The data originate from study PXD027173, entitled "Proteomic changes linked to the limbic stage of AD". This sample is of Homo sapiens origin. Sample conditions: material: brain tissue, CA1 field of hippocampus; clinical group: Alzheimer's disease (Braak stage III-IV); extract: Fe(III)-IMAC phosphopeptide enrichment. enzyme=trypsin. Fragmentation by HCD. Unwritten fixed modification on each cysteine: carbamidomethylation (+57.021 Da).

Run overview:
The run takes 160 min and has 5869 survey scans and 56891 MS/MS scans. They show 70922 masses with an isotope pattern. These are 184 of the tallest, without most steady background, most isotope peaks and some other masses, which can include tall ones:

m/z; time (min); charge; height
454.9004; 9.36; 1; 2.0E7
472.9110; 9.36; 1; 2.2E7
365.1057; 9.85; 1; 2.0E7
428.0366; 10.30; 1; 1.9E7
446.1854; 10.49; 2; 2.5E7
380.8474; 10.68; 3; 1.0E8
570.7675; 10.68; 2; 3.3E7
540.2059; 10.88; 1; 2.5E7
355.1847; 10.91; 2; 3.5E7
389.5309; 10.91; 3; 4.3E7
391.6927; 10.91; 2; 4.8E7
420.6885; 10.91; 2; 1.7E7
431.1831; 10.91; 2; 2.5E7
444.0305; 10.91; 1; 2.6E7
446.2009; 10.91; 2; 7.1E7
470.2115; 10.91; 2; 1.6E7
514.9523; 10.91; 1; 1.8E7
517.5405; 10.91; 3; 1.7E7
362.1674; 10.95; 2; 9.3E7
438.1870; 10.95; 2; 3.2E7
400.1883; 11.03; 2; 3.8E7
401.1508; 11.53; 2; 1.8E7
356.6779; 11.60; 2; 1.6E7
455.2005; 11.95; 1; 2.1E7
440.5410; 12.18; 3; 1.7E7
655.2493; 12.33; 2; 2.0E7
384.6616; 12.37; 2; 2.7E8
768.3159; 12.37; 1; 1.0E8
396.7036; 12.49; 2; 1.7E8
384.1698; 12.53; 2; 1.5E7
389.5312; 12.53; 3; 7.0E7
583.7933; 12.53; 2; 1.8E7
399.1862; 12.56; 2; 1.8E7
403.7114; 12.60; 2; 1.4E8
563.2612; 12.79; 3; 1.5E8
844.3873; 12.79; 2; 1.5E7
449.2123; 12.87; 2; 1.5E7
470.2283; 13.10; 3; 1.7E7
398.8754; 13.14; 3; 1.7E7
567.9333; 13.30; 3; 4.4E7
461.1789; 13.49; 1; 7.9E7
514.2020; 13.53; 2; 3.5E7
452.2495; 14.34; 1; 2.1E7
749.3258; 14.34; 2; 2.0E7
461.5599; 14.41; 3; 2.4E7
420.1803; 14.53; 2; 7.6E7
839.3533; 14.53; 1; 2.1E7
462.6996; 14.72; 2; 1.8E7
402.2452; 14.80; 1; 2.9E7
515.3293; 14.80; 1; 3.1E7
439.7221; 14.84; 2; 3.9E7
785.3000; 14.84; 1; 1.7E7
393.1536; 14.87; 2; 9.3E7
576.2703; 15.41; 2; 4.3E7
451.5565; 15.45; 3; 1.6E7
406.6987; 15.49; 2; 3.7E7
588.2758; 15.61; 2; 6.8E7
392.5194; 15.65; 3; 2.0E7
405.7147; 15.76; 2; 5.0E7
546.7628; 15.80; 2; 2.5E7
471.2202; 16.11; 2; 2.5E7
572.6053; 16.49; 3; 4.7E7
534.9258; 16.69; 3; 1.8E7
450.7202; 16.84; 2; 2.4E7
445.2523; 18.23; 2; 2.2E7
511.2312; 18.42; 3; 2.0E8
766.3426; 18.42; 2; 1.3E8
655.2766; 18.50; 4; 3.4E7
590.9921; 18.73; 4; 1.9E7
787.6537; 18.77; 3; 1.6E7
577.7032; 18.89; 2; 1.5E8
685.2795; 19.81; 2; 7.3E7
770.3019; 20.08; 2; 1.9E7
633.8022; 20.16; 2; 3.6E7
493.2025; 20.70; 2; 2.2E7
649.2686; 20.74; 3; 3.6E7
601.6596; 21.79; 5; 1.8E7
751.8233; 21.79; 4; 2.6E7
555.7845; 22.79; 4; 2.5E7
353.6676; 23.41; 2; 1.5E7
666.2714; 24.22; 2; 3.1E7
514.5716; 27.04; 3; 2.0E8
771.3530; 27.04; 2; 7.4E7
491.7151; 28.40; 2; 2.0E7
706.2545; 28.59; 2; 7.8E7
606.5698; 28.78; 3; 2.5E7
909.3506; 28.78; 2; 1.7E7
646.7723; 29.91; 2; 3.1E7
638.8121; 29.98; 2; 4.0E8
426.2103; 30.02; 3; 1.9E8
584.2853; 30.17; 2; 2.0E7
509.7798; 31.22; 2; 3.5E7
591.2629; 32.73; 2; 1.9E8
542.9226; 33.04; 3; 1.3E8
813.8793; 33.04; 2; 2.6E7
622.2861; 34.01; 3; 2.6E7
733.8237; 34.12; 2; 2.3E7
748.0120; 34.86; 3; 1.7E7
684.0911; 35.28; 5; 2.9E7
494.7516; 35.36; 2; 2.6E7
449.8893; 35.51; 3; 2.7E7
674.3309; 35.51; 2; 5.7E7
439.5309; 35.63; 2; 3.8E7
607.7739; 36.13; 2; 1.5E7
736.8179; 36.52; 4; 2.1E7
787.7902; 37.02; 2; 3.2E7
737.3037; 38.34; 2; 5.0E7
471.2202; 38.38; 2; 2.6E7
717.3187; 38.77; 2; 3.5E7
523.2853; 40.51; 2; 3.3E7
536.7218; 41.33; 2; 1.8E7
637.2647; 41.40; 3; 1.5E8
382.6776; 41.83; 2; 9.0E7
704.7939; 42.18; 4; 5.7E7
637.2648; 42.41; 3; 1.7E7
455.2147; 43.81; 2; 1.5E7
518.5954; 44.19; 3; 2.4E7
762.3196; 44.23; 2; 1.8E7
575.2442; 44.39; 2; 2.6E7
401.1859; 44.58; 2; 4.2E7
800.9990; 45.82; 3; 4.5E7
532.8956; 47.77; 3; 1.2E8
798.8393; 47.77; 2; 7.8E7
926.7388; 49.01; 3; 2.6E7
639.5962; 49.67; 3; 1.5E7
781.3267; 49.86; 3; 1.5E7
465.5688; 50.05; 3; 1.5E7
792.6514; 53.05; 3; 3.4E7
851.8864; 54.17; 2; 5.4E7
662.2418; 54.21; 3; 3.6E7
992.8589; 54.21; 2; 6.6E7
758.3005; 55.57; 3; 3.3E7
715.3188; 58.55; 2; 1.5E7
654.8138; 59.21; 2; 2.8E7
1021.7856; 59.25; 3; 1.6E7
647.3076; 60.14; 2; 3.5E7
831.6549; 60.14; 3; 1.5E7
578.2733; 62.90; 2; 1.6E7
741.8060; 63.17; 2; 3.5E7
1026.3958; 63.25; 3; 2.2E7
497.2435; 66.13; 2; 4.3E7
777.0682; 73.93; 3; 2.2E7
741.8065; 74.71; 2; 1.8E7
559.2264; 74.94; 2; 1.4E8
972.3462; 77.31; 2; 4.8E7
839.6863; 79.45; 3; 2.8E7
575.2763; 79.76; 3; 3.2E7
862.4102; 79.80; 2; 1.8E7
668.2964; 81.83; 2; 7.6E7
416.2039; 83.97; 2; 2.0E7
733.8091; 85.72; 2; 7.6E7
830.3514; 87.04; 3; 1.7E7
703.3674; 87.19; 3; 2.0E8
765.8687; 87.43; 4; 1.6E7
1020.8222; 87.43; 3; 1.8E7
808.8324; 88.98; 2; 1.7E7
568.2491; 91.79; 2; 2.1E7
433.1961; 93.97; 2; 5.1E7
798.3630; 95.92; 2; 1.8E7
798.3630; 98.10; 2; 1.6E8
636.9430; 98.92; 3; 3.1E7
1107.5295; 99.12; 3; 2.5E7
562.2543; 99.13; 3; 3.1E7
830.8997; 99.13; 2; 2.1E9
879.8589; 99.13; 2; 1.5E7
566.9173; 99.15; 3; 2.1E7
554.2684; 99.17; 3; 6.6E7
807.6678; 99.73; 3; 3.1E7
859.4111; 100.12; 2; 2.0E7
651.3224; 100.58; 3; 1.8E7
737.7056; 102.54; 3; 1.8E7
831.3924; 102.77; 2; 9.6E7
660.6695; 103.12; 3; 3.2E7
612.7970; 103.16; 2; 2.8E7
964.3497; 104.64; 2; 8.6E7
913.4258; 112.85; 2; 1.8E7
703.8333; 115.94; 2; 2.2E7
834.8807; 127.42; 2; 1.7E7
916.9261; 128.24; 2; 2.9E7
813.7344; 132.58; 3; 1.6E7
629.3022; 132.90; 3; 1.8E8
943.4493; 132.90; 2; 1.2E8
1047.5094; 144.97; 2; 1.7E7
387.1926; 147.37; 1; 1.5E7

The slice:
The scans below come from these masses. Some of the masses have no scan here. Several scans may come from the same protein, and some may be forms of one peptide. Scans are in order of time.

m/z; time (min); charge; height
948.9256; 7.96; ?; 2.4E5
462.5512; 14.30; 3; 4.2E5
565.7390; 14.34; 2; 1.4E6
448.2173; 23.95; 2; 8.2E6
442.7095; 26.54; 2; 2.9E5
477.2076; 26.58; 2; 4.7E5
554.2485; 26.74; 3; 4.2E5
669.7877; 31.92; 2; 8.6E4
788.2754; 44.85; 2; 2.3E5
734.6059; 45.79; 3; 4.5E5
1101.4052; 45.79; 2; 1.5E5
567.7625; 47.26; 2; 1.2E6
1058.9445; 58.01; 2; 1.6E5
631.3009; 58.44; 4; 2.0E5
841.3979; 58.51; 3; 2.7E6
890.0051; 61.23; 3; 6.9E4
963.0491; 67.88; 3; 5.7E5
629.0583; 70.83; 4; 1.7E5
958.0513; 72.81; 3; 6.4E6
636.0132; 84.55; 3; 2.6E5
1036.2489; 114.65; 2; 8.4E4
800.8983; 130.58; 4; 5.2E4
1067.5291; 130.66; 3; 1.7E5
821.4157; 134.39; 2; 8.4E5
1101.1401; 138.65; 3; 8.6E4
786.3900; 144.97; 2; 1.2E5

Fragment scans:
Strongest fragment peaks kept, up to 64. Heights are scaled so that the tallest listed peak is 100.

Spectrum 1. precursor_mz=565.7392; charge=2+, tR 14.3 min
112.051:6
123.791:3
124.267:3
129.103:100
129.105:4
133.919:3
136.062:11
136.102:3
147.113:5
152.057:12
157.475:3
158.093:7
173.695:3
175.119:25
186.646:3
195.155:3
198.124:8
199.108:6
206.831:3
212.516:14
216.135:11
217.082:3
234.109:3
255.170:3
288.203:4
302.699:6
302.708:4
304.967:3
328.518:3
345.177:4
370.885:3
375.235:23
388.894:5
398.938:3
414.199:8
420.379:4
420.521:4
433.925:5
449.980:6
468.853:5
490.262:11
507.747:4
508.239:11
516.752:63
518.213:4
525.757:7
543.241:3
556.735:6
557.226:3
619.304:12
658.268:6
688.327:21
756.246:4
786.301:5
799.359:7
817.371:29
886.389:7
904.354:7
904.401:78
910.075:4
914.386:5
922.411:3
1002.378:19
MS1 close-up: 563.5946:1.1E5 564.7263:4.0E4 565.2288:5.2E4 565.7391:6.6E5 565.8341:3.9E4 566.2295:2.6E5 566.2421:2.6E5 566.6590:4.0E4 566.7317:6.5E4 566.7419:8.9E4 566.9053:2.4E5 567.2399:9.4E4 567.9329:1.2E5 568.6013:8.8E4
Assignments:
904.401 y8-H3PO4
516.752 parent-H3PO4²⁺
817.371 y7-H3PO4
175.119 y1
375.235 y3
688.327 y6-H3PO4
1002.378 y8
619.304 y5
490.262 y4
216.135 b2
414.199 b4-H3PO4
198.124 b2-H2O
158.093 y1-NH3
658.268 b6-H3PO4
199.108 b2-NH3
556.735 parent-H2O²⁺
786.301 y6
756.246 b6
345.177 b3
288.203 y2
557.226 parent-NH3²⁺
217.082 internal SE
543.241 b5-H3PO4
Best hit: KSES[+79.9663]EDSIR (very high, 99%)
Source protein: Sodium channel protein type 2 subunit alpha (SCN2A, Q99250) (or a close relative)

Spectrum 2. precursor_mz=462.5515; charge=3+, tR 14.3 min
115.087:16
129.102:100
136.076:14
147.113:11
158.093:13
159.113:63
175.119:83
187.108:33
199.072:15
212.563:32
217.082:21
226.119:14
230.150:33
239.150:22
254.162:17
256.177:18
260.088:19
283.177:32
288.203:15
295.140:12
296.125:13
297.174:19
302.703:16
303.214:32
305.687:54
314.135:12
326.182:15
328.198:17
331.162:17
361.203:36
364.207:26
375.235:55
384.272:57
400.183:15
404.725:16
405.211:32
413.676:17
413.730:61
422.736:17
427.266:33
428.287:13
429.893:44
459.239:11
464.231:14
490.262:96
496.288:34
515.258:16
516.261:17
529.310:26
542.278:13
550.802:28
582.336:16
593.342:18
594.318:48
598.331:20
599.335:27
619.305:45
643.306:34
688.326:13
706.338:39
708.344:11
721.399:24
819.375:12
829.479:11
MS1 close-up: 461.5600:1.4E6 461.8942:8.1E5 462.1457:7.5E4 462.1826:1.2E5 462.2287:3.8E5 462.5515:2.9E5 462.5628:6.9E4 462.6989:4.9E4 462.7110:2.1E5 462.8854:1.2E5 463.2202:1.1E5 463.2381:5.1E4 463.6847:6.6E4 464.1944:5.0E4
Compared with scan 1, the neutral mass is about 255.17 Da heavier. Shared peaks include that scan's y1, y2, y3, y4 and y5.
Assignments:
490.262 y4
175.119 y1
384.272 b3
375.235 y3
619.305 y5
429.893 parent-H3PO4³⁺
706.338 y6
239.150 b2-NH3
256.177 b2
582.336 b5-H3PO4
288.203 y2
688.326 y6-H2O
158.093 y1-NH3
Best hit: VRKS[+79.9663]ESEDSIR (high, 90%); alternatively VRKSES[+79.9663]EDSIR (very low, 5%)
Source protein: Sodium channel protein type 2 subunit alpha (SCN2A, Q99250)

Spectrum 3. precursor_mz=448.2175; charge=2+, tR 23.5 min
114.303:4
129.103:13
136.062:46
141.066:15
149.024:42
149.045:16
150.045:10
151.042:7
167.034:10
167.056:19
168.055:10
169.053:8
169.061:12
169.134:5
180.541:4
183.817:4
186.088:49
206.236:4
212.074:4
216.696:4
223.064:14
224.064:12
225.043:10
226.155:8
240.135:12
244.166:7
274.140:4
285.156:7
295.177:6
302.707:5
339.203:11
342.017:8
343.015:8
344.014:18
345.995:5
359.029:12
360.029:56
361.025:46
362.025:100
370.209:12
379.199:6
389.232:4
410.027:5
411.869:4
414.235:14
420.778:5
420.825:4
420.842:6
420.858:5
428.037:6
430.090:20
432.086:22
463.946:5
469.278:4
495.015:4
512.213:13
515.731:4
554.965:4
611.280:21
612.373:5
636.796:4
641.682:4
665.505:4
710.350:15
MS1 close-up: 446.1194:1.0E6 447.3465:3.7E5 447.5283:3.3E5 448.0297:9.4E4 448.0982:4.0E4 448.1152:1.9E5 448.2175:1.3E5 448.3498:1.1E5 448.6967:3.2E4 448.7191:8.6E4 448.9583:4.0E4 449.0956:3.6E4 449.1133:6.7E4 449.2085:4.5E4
Assignments:
186.088 b2
611.280 y5
710.350 y6
414.235 y4-H3PO4
129.103 y1-H2O
512.213 y4
169.061 b2-NH3
226.155 y2-H2O
244.166 y2
285.156 b3
612.373 y6-H3PO4
Best hit: ANVVTS[+79.9663]PK (moderate, 70%); alternatively ANVVT[+79.9663]SPK (very low, 25%)
Source protein: Isoform Delta 4 of Calcium/calmodulin-dependent protein kinase type II subunit delta (CAMK2D, Q13557-4)

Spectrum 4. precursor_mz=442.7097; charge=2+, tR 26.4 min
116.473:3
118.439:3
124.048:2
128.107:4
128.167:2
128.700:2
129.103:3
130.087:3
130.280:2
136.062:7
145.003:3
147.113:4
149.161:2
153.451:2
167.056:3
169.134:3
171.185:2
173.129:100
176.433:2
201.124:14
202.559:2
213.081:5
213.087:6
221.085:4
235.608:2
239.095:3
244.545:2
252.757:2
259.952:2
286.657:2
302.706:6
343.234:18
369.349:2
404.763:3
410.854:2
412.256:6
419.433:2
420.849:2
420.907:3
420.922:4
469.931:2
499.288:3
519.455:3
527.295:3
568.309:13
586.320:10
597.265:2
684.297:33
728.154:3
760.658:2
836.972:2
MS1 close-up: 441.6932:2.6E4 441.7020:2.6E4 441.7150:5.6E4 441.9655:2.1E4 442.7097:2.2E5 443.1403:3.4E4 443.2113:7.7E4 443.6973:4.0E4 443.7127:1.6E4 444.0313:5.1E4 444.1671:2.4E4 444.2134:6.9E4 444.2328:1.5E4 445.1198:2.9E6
Assignments:
173.129 a2
684.297 y6
343.234 y3
201.124 b2
586.320 y6-H3PO4
412.256 y4-H3PO4
147.113 y1
129.103 y1-H2O
130.087 y1-NH3
499.288 y5-H3PO4
597.265 y5
Best hit: SLSSS[+79.9663]PVK (high, 90%)
Source protein: Cdc42 effector protein 4 (CDC42EP4, Q9H3Q1)

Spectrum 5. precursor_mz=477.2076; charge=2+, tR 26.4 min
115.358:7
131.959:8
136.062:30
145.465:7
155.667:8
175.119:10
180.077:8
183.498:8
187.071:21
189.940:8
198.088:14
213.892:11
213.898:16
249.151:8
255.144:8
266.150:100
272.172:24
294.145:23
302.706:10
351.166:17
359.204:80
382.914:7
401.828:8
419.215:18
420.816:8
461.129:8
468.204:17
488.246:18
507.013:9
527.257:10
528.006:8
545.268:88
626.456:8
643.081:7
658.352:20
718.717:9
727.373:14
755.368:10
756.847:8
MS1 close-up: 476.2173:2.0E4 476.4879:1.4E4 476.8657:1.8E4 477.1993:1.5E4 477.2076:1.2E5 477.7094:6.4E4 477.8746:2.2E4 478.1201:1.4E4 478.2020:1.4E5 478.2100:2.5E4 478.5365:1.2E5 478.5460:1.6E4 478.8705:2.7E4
Assignments:
545.268 y5
359.204 y3
272.172 y2
187.071 internal GE
658.352 y6
488.246 y4
468.204 parent-H2O²⁺
198.088 b2-H3PO4
727.373 y7-H3PO4
175.119 y1
527.257 y5-H2O
255.144 y2-NH3
Best hit: QS[+79.9663]LGESPR (very high, 99%)
Source protein: Actin-binding LIM protein 1 (ABLIM1, O14639)

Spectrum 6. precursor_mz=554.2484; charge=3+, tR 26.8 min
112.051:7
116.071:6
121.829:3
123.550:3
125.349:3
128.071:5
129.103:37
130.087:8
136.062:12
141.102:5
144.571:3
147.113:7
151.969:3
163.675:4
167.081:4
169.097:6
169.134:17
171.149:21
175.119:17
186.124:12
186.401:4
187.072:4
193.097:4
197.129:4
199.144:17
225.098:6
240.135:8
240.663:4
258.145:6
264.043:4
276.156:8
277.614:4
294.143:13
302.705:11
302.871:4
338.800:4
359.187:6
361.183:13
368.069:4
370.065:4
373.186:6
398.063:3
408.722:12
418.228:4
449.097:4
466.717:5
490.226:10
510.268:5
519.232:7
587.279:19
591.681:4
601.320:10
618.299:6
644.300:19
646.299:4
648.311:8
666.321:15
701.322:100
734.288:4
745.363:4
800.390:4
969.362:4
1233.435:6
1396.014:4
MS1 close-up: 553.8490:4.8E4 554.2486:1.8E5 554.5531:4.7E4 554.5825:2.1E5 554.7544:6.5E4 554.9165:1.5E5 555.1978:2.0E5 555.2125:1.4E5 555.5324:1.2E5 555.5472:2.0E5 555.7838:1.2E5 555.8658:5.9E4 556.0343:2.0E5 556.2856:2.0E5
Assignments:
701.322 y7
171.149 a2
644.300 y6
587.279 y5
175.119 y1
199.144 b2
169.134 internal PV-CO
666.321 b7-H3PO4
294.143 y5²⁺
361.183 y3
490.226 y4
225.098 internal SH
510.268 b5
197.129 internal PV
800.390 y8
187.072 internal EG
Best hit: VVSHSSS[+79.9663]PVGGPEGER (moderate, 75%); alternatively VVSHSS[+79.9663]SPVGGPEGER (very low, 20%)
Source protein: G protein-regulated inducer of neurite outgrowth 3 (GPRIN3, Q6ZVF9)

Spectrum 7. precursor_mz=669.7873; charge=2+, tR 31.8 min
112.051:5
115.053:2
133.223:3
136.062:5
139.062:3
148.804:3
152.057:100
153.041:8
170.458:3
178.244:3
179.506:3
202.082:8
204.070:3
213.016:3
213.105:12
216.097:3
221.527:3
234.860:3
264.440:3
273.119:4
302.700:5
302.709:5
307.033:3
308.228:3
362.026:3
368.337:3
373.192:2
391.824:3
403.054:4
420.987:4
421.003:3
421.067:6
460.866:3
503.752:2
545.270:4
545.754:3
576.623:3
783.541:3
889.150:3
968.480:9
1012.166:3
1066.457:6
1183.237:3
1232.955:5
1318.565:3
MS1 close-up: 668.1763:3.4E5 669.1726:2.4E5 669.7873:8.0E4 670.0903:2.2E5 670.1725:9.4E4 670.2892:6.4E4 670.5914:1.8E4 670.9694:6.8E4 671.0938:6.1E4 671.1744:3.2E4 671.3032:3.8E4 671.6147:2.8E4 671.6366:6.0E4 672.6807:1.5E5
Assignments:
968.480 y10-H3PO4
202.082 b2
1066.457 y10
273.119 b3
545.270 y5
Best hit: NSAPASVS[+79.9663]PDGTR (low, 60%); alternatively NSAPAS[+79.9663]VSPDGTR (very low, 30%)
Source protein: Dedicator of cytokinesis protein 4 (DOCK4, Q8N1I0)

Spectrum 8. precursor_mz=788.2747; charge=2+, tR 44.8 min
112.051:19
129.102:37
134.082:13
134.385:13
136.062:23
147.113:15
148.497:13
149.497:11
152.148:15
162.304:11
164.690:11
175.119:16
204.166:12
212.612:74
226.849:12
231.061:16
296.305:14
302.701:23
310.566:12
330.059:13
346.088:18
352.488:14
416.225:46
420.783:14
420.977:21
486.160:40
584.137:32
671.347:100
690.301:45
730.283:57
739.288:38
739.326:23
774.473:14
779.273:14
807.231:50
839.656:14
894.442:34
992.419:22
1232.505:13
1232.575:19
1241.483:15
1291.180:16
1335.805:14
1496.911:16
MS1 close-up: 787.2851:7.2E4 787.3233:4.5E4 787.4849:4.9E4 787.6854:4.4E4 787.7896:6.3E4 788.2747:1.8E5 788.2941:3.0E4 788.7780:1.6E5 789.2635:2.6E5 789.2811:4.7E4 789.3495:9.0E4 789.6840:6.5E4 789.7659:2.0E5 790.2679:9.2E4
Assignments: none made
Best hit: unknown

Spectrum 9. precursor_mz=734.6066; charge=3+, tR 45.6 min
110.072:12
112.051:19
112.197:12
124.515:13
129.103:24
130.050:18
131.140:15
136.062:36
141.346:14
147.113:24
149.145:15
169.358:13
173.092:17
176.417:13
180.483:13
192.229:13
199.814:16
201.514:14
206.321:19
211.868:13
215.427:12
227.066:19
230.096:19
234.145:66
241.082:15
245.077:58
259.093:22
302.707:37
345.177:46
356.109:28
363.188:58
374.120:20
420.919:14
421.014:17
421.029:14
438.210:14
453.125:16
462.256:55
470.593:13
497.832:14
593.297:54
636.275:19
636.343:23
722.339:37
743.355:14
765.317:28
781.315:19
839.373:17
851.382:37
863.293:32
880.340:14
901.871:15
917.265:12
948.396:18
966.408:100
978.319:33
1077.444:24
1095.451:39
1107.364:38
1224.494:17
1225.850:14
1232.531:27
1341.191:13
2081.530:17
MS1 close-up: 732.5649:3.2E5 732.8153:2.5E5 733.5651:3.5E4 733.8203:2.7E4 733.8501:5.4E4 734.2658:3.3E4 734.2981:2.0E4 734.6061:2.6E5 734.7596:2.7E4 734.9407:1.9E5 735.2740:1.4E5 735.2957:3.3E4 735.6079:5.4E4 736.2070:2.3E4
Assignments:
966.408 y8
234.145 y2
363.188 y3
245.077 internal ED
462.256 y4
593.297 y5
345.177 y3-H2O
1095.451 y9
1107.364 b9
722.339 y6
851.382 y7
978.319 b8
863.293 b7
765.317 b7-H3PO4
356.109 internal EED-H2O
147.113 y1
1077.444 y9-H2O
129.103 y1-H2O
259.093 internal EE
374.120 internal EED
636.275 b6-H3PO4
227.066 internal ED-H2O
948.396 y8-H2O
173.092 b2
1224.494 y10
241.082 internal EE-H2O
438.210 b4
880.340 b8-H3PO4
110.072 imm. H
Best hit: ATHQS[+79.9663]EEDEEDEEMVESK (very high, 99%)
Source protein: Cytoplasmic dynein 1 intermediate chain 1 (DYNC1I1, O14576)

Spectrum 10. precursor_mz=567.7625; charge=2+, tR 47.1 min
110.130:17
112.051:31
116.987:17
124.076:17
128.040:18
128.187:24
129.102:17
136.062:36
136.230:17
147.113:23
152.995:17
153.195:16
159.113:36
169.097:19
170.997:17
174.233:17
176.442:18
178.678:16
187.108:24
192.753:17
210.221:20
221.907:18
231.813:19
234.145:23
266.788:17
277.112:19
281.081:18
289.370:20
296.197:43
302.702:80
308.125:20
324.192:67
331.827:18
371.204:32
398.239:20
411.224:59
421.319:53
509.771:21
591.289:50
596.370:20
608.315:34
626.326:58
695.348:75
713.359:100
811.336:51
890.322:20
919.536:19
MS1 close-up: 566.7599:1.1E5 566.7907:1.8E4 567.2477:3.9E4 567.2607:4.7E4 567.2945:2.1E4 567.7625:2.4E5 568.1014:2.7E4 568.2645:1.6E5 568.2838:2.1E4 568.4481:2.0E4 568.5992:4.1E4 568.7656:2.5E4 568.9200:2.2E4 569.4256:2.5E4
Assignments:
713.359 y7-H3PO4
324.192 b3
411.224 b4
626.326 y6-H3PO4
811.336 y7
296.197 a3
371.204 y3
147.113 y1
234.145 y2
129.102 y1-H2O
Best hit: [-17.0265]-QLVSSS[+79.9663]VHSK (moderate, 75%); alternatively [-17.0265]-QLVSS[+79.9663]SVHSK (very low, 25%)
Source protein: Cdc42 effector protein 4 (CDC42EP4, Q9H3Q1)

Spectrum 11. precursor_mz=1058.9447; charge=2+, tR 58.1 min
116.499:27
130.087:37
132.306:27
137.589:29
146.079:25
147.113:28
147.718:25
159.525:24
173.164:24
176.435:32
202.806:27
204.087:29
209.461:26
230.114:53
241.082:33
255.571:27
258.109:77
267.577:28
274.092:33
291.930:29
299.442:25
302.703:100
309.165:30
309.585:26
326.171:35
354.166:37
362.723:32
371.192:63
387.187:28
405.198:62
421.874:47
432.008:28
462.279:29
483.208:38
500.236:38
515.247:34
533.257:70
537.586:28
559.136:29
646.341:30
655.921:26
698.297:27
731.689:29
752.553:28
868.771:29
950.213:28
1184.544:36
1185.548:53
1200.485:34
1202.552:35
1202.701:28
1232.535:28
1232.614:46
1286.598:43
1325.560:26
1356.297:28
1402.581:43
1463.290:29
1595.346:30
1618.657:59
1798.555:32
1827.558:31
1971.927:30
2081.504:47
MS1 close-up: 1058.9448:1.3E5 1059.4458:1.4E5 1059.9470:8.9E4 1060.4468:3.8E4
Assignments:
258.109 b2
533.257 y4
371.192 b3
405.198 y3
230.114 a2
500.236 b4
483.208 b4-NH3
130.087 y1-NH3
354.166 b3-NH3
1202.552 y10-H3PO4
515.247 y4-H2O
241.082 b2-NH3
646.341 y5
147.113 y1
387.187 y3-H2O
698.297 b6-H2O
Best hit: QEIESETTS[+79.9663]EEQIQEEK (moderate, 70%); alternatively QEIESETT[+79.9663]SEEQIQEEK (very low, 25%)
Source protein: Versican core protein (VCAN, P13611)

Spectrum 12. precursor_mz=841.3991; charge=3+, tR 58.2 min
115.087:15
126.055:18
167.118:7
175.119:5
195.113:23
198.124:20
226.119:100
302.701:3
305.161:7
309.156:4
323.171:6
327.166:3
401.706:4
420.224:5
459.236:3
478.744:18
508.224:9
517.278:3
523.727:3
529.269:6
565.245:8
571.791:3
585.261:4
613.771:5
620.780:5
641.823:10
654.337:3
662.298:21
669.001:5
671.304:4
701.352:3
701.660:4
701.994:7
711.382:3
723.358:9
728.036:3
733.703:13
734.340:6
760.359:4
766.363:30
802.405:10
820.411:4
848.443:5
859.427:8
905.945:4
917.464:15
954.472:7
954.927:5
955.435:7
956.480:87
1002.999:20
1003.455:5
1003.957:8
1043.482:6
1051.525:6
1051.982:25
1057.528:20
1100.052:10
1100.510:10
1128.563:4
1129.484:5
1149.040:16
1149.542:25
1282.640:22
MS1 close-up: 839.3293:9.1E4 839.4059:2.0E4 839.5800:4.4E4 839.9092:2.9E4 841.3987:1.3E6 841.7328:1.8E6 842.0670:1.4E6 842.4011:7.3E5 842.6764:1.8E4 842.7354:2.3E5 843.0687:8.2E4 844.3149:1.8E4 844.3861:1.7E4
Assignments:
226.119 b2
956.480 y10
766.363 y24³⁺
1149.542 y24²⁺ isotope
1051.982 y22²⁺
195.113 internal PP
1282.640 y14
198.124 a2
1057.528 y11
1002.999 y22-H3PO4²⁺
478.744 y10²⁺
1149.040 y24²⁺
1100.052 y24-H3PO4²⁺
1100.510 y23²⁺
641.823 y14²⁺
802.405 y8
859.427 y9
1003.957 y21²⁺ isotope
955.435 y20²⁺ isotope
305.161 b3-H2O
954.472 y21-H3PO4²⁺
167.118 internal PP-CO
1051.525 y23-H3PO4²⁺
1043.482 y22-NH3²⁺
529.269 y11²⁺
323.171 b3
175.119 y1
420.224 b4
1003.455 y21²⁺
954.927 y20²⁺
620.780 b12²⁺
905.945 y20-H3PO4²⁺
1128.563 y12
401.706 y8²⁺
309.156 internal PGPG
327.166 internal PGAT
711.382 b7
571.791 b12-H3PO4²⁺
517.278 b5
Best hit: PQPPPPPPGAHS[+79.9663]PGATPGPGTATAER (high, 90%)

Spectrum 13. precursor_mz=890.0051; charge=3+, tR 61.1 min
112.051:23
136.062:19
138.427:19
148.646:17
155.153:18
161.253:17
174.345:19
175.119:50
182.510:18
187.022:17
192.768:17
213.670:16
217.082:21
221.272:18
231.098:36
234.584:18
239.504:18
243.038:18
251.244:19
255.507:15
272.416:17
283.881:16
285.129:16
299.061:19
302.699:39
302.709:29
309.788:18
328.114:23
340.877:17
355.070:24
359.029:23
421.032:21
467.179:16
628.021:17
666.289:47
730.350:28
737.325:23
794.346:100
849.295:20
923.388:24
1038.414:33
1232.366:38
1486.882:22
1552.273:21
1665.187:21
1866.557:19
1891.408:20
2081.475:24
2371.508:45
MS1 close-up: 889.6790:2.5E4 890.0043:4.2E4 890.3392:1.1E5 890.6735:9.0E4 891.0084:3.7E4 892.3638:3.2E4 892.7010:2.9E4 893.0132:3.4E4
Assignments:
794.346 y7
175.119 y1
666.289 y5
1038.414 y9
730.350 y7-CH4SO
923.388 y8
737.325 y6
Best hit: LSSNCSGVEGDVT[+79.9663]DEDEGAEM[+15.9949]SQR (very low, 35%); alternatively LS[+79.9663]SNCSGVEGDVTDEDEGAEM[+15.9949]SQR (very low, 20%); alternatively LSS[+79.9663]NCSGVEGDVTDEDEGAEM[+15.9949]SQR (very low, 15%); alternatively LSSNCS[+79.9663]GVEGDVTDEDEGAEM[+15.9949]SQR (very low, 15%)
Source protein: Inactive phospholipase C-like protein 2 (PLCL2, Q9UPR0)

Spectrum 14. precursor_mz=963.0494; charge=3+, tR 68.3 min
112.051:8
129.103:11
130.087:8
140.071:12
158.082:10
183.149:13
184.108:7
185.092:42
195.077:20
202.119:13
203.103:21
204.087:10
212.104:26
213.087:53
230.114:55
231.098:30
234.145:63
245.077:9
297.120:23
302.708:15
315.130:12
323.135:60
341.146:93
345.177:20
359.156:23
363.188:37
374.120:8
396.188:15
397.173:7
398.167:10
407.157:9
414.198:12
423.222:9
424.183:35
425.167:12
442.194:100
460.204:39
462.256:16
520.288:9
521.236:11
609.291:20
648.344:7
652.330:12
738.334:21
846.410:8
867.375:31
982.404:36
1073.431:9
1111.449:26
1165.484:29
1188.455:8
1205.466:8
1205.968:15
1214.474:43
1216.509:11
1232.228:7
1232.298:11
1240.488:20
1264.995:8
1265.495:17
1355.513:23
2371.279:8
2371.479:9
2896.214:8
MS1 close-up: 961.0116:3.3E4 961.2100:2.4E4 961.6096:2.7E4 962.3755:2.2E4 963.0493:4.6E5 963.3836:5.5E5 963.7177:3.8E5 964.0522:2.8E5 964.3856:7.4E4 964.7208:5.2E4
Compared with scan 9, the neutral mass is about 685.33 Da heavier. Shared peaks include scan 9's y2, y3 and y4.
Assignments:
442.194 b4-H2O
341.146 b3-H2O
234.145 y2
230.114 internal TQ
213.087 b2-H2O
1214.474 y20²⁺
460.204 b4
363.188 y3
982.404 y8
867.375 y7
231.098 b2
1165.484 y20-H3PO4²⁺
212.104 internal TQ-H2O
1111.449 y9
359.156 b3
1355.513 y11
203.103 a2
738.334 y6
345.177 y3-H2O
1240.488 y10
609.291 y5
1265.495 y21²⁺ isotope
462.256 y4
1205.968 y20-NH3²⁺
202.119 internal TQ-CO
652.330 b6-H2O
129.103 y1-H2O
520.288 internal PLATH
245.077 internal ED
374.120 internal EED
1205.466 y20-H2O²⁺
1264.995 y21²⁺
130.087 y1-NH3
648.344 internal PLATHQ
Best hit: ETQTPLATHQS[+79.9663]EEDEEDEEM[+15.9949]VESK (moderate, 70%); alternatively ETQTPLAT[+79.9663]HQSEEDEEDEEM[+15.9949]VESK (very low, 30%)
Source protein: Cytoplasmic dynein 1 intermediate chain 1 (DYNC1I1, O14576)

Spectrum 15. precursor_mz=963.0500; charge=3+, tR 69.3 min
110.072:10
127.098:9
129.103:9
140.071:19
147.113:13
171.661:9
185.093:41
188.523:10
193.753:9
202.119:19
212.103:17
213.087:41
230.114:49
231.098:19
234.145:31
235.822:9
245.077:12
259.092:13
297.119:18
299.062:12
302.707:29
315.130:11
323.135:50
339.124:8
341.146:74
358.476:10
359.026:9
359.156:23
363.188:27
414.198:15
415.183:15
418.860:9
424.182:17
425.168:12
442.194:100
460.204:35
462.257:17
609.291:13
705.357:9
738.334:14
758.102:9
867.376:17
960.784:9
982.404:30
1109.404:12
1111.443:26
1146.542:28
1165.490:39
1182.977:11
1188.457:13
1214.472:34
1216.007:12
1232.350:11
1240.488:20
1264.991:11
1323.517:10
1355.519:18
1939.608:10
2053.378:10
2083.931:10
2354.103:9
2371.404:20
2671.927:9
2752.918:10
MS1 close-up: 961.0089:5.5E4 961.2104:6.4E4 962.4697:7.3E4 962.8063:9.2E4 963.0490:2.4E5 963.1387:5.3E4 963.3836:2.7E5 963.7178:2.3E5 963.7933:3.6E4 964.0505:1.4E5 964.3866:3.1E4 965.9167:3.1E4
Compared with scan 9, the neutral mass is about 685.33 Da heavier. Shared peaks include scan 9's y1, y2, y3 and y4.
Assignments:
442.194 b4-H2O
341.146 b3-H2O
230.114 internal TQ
213.087 b2-H2O
1165.490 y20-H3PO4²⁺
460.204 b4
1214.472 y20²⁺
234.145 y2
982.404 y8
363.188 y3
1111.443 y9
359.156 b3
1240.488 y10
202.119 internal TQ-CO
231.098 b2
1355.519 y11
867.376 y7
212.103 internal TQ-H2O
462.257 y4
738.334 y6
147.113 y1
609.291 y5
259.092 internal EE
1216.007 y21-H3PO4²⁺
245.077 internal ED
1109.404 y18²⁺
1264.991 y21²⁺
110.072 imm. H
129.103 y1-H2O
Best hit: ETQTPLATHQS[+79.9663]EEDEEDEEM[+15.9949]VESK (moderate, 65%); alternatively ETQTPLAT[+79.9663]HQSEEDEEDEEM[+15.9949]VESK (very low, 30%)
Source protein: Cytoplasmic dynein 1 intermediate chain 1 (DYNC1I1, O14576)

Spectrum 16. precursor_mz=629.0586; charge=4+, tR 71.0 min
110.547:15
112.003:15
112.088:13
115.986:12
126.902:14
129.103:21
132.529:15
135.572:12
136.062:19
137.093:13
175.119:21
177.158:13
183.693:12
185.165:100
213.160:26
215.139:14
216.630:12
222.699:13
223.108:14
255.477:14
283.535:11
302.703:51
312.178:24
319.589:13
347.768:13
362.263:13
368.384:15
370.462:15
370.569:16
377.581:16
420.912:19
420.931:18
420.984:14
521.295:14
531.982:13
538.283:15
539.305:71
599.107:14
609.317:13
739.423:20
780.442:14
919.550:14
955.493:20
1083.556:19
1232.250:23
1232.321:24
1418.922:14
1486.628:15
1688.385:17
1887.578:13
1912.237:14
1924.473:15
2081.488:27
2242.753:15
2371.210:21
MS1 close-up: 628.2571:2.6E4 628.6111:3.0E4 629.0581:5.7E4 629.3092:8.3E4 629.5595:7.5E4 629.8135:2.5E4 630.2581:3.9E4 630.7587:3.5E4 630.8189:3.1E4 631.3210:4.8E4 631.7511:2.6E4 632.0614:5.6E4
Assignments:
185.165 a2
539.305 y4
213.160 b2
312.178 y2
175.119 y1
739.423 y6
955.493 y8
1083.556 y9
521.295 y4-H2O
112.088 imm. R-NH3
Best hit: VLATEDRS[+79.9663]DHLIQTDTVNLHR (low, 55%); alternatively VLAT[+79.9663]EDRSDHLIQTDTVNLHR (very low, 30%)
Source protein: Ras-related protein Rab-9A (RAB9A, P51151)

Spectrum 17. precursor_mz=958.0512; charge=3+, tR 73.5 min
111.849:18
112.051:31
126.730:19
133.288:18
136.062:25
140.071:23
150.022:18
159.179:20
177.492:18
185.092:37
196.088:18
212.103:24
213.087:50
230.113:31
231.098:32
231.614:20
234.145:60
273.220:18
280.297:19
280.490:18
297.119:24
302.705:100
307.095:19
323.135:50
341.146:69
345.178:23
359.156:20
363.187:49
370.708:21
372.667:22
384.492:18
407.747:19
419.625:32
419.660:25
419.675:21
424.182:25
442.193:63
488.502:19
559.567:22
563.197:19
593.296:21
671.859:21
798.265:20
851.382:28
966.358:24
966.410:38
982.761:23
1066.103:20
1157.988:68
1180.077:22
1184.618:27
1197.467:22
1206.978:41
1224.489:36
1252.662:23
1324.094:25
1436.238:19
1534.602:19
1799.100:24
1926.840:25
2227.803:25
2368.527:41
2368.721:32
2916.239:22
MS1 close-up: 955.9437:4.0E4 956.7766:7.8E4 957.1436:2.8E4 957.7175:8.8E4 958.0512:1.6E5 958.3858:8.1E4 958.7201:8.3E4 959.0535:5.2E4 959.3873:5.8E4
Assignments:
341.146 b3-H2O
1157.988 y20-NH3²⁺
442.193 b4-H3PO4
234.145 y2
213.087 b2-H2O
363.187 y3
966.410 y8
1224.489 y10
231.098 b2
851.382 y7
345.178 y3-H2O
593.296 y5
359.156 b3
Best hit: ETQT[+79.9663]PLATHQSEEDEEDEEMVESK as its M+1 isotope (low, 40%); alternatively ETQTPLATHQS[+79.9663]EEDEEDEEMVESK as its M+1 isotope (very low, 35%); alternatively ETQTPLAT[+79.9663]HQSEEDEEDEEMVESK as its M+1 isotope (very low, 15%)
Source protein: Cytoplasmic dynein 1 intermediate chain 1 (DYNC1I1, O14576)

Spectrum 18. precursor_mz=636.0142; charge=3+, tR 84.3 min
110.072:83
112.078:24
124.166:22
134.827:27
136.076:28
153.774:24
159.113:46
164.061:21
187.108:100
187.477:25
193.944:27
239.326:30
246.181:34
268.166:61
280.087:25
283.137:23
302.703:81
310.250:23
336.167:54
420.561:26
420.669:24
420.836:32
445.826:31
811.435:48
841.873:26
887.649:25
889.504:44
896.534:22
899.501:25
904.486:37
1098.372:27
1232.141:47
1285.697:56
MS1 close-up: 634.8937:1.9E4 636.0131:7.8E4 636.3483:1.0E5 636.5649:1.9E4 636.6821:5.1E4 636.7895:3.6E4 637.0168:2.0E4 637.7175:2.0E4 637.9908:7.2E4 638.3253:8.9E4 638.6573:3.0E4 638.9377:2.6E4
Assignments:
187.108 b2
110.072 imm. H
268.166 b3-H2O
1285.697 y13
336.167 internal PTH
159.113 a2
889.504 y9
246.181 y2
Best hit: VSVPTHPEAVGDASLTVVK (low, 60%)
Source protein: Versican core protein (VCAN, P13611), if the peptide is right

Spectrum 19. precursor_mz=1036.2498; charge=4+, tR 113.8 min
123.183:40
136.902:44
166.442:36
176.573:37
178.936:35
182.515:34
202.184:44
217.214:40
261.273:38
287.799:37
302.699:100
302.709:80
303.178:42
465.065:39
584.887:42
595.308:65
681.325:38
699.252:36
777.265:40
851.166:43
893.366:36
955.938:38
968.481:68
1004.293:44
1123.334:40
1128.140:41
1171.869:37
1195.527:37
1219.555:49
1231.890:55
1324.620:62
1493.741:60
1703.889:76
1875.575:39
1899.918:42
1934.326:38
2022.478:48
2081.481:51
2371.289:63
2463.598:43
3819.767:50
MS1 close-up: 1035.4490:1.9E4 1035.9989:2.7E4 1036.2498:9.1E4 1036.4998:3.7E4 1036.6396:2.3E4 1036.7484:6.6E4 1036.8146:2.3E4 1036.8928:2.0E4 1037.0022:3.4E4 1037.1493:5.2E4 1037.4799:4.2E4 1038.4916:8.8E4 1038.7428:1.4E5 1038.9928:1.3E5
Assignments:
1703.889 b18
968.481 y9
595.308 b6
1324.620 y24²⁺
1493.741 b16
1219.555 y22²⁺
303.178 y2
Best hit: LEAPPSPSLGSGLGTEPLPPQPTEPSS[+79.9663]PERSPPSPATDQR as its M+1 isotope (very low, 20%); alternatively LEAPPSPSLGSGLGTEPLPPQPT[+79.9663]EPSSPERSPPSPATDQR as its M+1 isotope (very low, 20%); alternatively LEAPPSPSLGSGLGTEPLPPQPTEPS[+79.9663]SPERSPPSPATDQR as its M+1 isotope (very low, 10%); alternatively LEAPPSPSLGSGLGTEPLPPQPTEPSSPERS[+79.9663]PPSPATDQR as its M+1 isotope (very low, 10%)
Source protein: Capping protein, Arp2/3 and myosin-I linker protein 2 (CARMIL2, Q6F5E8), if the peptide is right

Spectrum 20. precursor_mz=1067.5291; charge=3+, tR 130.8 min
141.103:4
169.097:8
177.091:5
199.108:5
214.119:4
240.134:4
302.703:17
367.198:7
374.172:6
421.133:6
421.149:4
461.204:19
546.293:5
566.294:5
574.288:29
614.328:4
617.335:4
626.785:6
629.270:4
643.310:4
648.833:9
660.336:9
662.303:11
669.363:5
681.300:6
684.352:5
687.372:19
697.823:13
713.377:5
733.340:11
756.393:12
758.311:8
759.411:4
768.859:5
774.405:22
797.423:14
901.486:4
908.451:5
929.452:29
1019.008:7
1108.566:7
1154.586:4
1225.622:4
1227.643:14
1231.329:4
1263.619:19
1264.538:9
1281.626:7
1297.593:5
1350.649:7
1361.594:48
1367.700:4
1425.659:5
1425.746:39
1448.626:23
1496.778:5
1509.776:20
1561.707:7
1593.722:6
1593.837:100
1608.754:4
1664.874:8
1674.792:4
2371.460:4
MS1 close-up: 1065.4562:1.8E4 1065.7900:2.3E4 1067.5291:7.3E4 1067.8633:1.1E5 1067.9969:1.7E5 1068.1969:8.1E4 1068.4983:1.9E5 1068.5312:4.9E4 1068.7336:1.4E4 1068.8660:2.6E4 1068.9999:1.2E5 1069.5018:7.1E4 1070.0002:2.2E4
Assignments:
1593.837 y19
1425.746 y17
1509.776 b18-H3PO4
1227.643 y15
797.423 y19²⁺
660.336 b7-H3PO4
758.311 b7
1664.874 y20
367.198 internal PAPT
1496.778 y18
713.377 y17²⁺
901.486 y11
1225.622 b14-H3PO4
1154.586 b13-H3PO4
240.134 internal PAA
629.270 b6
614.328 y15²⁺
617.335 y7
1367.700 b16-H3PO4
759.411 y9
214.119 internal AAA
Best hit: S[+79.9663]PPGPLEPSPAAAAAAAAPAPTPAASAAAAAATAGAR (high, 90%)
Source protein: Guanylate cyclase soluble subunit alpha-2 (GUCY1A2, P33402)

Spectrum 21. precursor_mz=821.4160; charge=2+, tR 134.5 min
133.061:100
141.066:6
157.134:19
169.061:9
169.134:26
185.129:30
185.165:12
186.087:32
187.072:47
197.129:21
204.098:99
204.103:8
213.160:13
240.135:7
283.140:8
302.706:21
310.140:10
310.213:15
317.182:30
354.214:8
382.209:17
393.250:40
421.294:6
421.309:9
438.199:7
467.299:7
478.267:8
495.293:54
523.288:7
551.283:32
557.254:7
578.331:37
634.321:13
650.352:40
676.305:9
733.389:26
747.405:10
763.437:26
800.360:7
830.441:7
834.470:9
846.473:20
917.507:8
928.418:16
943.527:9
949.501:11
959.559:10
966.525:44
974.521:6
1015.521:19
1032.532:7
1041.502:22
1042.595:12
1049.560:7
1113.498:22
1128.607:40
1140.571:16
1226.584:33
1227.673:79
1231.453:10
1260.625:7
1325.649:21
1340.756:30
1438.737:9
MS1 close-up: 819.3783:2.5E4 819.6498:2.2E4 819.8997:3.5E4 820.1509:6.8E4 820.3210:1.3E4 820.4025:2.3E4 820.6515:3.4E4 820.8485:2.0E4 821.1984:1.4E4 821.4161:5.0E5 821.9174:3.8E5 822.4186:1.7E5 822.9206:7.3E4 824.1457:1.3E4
Assignments:
133.061 y1
204.098 y2
1227.673 b12-H3PO4
495.293 b5
187.072 y2-NH3
966.525 y9
650.352 internal PPDQLV
1128.607 b11-H3PO4
578.331 b6-H3PO4
1226.584 b11
551.283 internal PPDQL
186.087 b2
1340.756 b13-H3PO4
317.182 y3
185.129 internal IA
169.134 internal PV-CO
1113.498 b10
1325.649 b12
197.129 internal PV
1015.521 b10-H3PO4
157.134 internal IA-CO
382.209 b4
310.213 internal PVL
213.160 internal VL
185.165 internal VL-CO
949.501 y9-NH3
310.140 internal PPD
676.305 b6
1438.737 b13
169.061 b2-NH3
283.140 b3
354.214 a4
478.267 b5-NH3
438.199 internal PPDQ
1260.625 y11
467.299 a5
1049.560 y10-H3PO4
Best hit: GQPVLT[+79.9663]PPDQLVIAN (very high, 99%)
Source protein: Protein kinase C alpha type (PRKCA, P17252)

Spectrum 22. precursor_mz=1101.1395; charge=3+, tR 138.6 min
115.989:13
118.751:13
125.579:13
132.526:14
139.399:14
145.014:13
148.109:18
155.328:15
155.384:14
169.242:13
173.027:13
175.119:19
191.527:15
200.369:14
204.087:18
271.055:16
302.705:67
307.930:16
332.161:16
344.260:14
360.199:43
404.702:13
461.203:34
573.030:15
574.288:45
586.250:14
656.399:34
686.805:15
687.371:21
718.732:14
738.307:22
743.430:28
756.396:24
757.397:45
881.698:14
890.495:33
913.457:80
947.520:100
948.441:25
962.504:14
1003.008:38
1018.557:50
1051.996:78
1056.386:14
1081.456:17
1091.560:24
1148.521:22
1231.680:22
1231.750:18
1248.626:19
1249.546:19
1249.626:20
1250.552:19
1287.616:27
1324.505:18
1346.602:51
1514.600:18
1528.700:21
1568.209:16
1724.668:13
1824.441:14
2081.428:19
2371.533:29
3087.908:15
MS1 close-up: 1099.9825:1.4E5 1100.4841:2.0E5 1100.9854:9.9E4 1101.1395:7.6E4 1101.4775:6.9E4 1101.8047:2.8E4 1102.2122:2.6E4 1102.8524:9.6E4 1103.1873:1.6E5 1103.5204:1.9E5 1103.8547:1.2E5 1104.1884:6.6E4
Assignments:
947.520 y9
1018.557 y10
656.399 y6
890.495 y8
743.430 y7
948.441 b10
738.307 b8
1148.521 b12
332.161 internal FSP
Best hit: NAPPGGDEPLAETES[+79.9663]ES[+79.9663]EAELAGFSPVVDVK (low, 60%); alternatively NAPPGGDEPLAET[+79.9663]ESES[+79.9663]EAELAGFSPVVDVK (very low, 15%); alternatively NAPPGGDEPLAET[+79.9663]ES[+79.9663]ESEAELAGFSPVVDVK (very low, 10%)
Source protein: Reticulophagy regulator 2 (RETREG2, Q8NC44)

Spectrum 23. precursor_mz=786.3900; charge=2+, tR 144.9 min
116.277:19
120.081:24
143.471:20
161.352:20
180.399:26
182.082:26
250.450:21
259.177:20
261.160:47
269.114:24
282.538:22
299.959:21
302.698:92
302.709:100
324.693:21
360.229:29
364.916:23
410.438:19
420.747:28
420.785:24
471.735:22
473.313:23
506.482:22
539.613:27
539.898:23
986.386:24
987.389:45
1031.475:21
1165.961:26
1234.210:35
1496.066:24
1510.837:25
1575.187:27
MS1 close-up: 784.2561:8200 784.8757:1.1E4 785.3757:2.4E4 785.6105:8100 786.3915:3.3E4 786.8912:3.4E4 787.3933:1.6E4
Assignments:
261.160 b2
360.229 b3
182.082 y1
269.114 y2
986.386 y8
120.081 imm. F
473.313 b4
Best hit: LFVLLPEQS[+79.9663]PVSY (very high, 99%)
Source protein: Ubiquitin carboxyl-terminal hydrolase 47 (USP47, Q96K76)

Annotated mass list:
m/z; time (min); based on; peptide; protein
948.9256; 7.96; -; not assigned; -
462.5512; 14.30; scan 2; VRKS[+79.9663]ESEDSIR (site uncertain); SCN2A
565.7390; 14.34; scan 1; KSES[+79.9663]EDSIR; SCN2A (or a close relative)
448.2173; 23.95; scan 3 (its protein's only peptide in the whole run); ANVVTS[+79.9663]PK (site uncertain); CAMK2D (rests on one peptide)
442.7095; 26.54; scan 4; SLSSS[+79.9663]PVK; CDC42EP4
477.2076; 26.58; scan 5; QS[+79.9663]LGESPR; ABLIM1
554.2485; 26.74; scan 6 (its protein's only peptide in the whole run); VVSHSSS[+79.9663]PVGGPEGER (site uncertain); GPRIN3 (rests on one peptide)
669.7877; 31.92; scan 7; NSAPASVS[+79.9663]PDGTR (site uncertain); DOCK4
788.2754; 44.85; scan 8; not assigned; -
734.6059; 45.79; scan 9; ATHQS[+79.9663]EEDEEDEEMVESK; DYNC1I1
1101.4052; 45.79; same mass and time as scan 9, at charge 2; ATHQS[+79.9663]EEDEEDEEMVESK; DYNC1I1
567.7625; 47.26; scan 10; [-17.0265]-QLVSSS[+79.9663]VHSK (site uncertain); CDC42EP4
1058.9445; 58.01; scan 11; QEIESETTS[+79.9663]EEQIQEEK (site uncertain); VCAN
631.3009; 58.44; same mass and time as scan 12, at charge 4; PQPPPPPPGAHS[+79.9663]PGATPGPGTATAER; -
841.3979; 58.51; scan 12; PQPPPPPPGAHS[+79.9663]PGATPGPGTATAER; -
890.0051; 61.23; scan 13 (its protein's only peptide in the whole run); LSSNCSGVEGDVT[+79.9663]DEDEGAEM[+15.9949]SQR (site uncertain); PLCL2 (rests on one peptide)
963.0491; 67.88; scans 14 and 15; ETQTPLATHQS[+79.9663]EEDEEDEEM[+15.9949]VESK (site uncertain); DYNC1I1
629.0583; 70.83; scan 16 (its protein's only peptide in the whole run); VLATEDRS[+79.9663]DHLIQTDTVNLHR (site uncertain); RAB9A (rests on one peptide)
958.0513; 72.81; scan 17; ETQT[+79.9663]PLATHQSEEDEEDEEMVESK as its M+1 isotope (site uncertain); DYNC1I1
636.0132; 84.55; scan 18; VSVPTHPEAVGDASLTVVK (uncertain); VCAN, if the peptide is right
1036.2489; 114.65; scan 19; LEAPPSPSLGSGLGTEPLPPQPTEPSS[+79.9663]PERSPPSPATDQR as its M+1 isotope (only a guess); CARMIL2, if the peptide is right
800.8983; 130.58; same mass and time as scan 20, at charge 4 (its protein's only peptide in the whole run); S[+79.9663]PPGPLEPSPAAAAAAAAPAPTPAASAAAAAATAGAR; GUCY1A2 (rests on one peptide)
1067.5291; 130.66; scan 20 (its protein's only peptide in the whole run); S[+79.9663]PPGPLEPSPAAAAAAAAPAPTPAASAAAAAATAGAR; GUCY1A2 (rests on one peptide)
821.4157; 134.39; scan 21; GQPVLT[+79.9663]PPDQLVIAN; PRKCA
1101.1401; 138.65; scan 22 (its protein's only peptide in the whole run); NAPPGGDEPLAETES[+79.9663]ES[+79.9663]EAELAGFSPVVDVK (site uncertain); RETREG2 (rests on one peptide)
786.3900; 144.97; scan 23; LFVLLPEQS[+79.9663]PVSY; USP47

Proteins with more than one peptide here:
- Scans 1 and 2: 2 peptides of Sodium channel protein type 2 subunit alpha (SCN2A, Q99250). These scans cover residues 523-533 of its 2005 residues. 1 of the peptides could also come from a close relative.
- Scans 4 and 10: 2 peptides of Cdc42 effector protein 4 (CDC42EP4, Q9H3Q1). These scans cover residues 6-15 and 138-145 of its 356 residues.
- Scans 9, 14, 15 and 17: 2 peptides of Cytoplasmic dynein 1 intermediate chain 1 (DYNC1I1, O14576). These scans cover residues 169-192 of its 645 residues.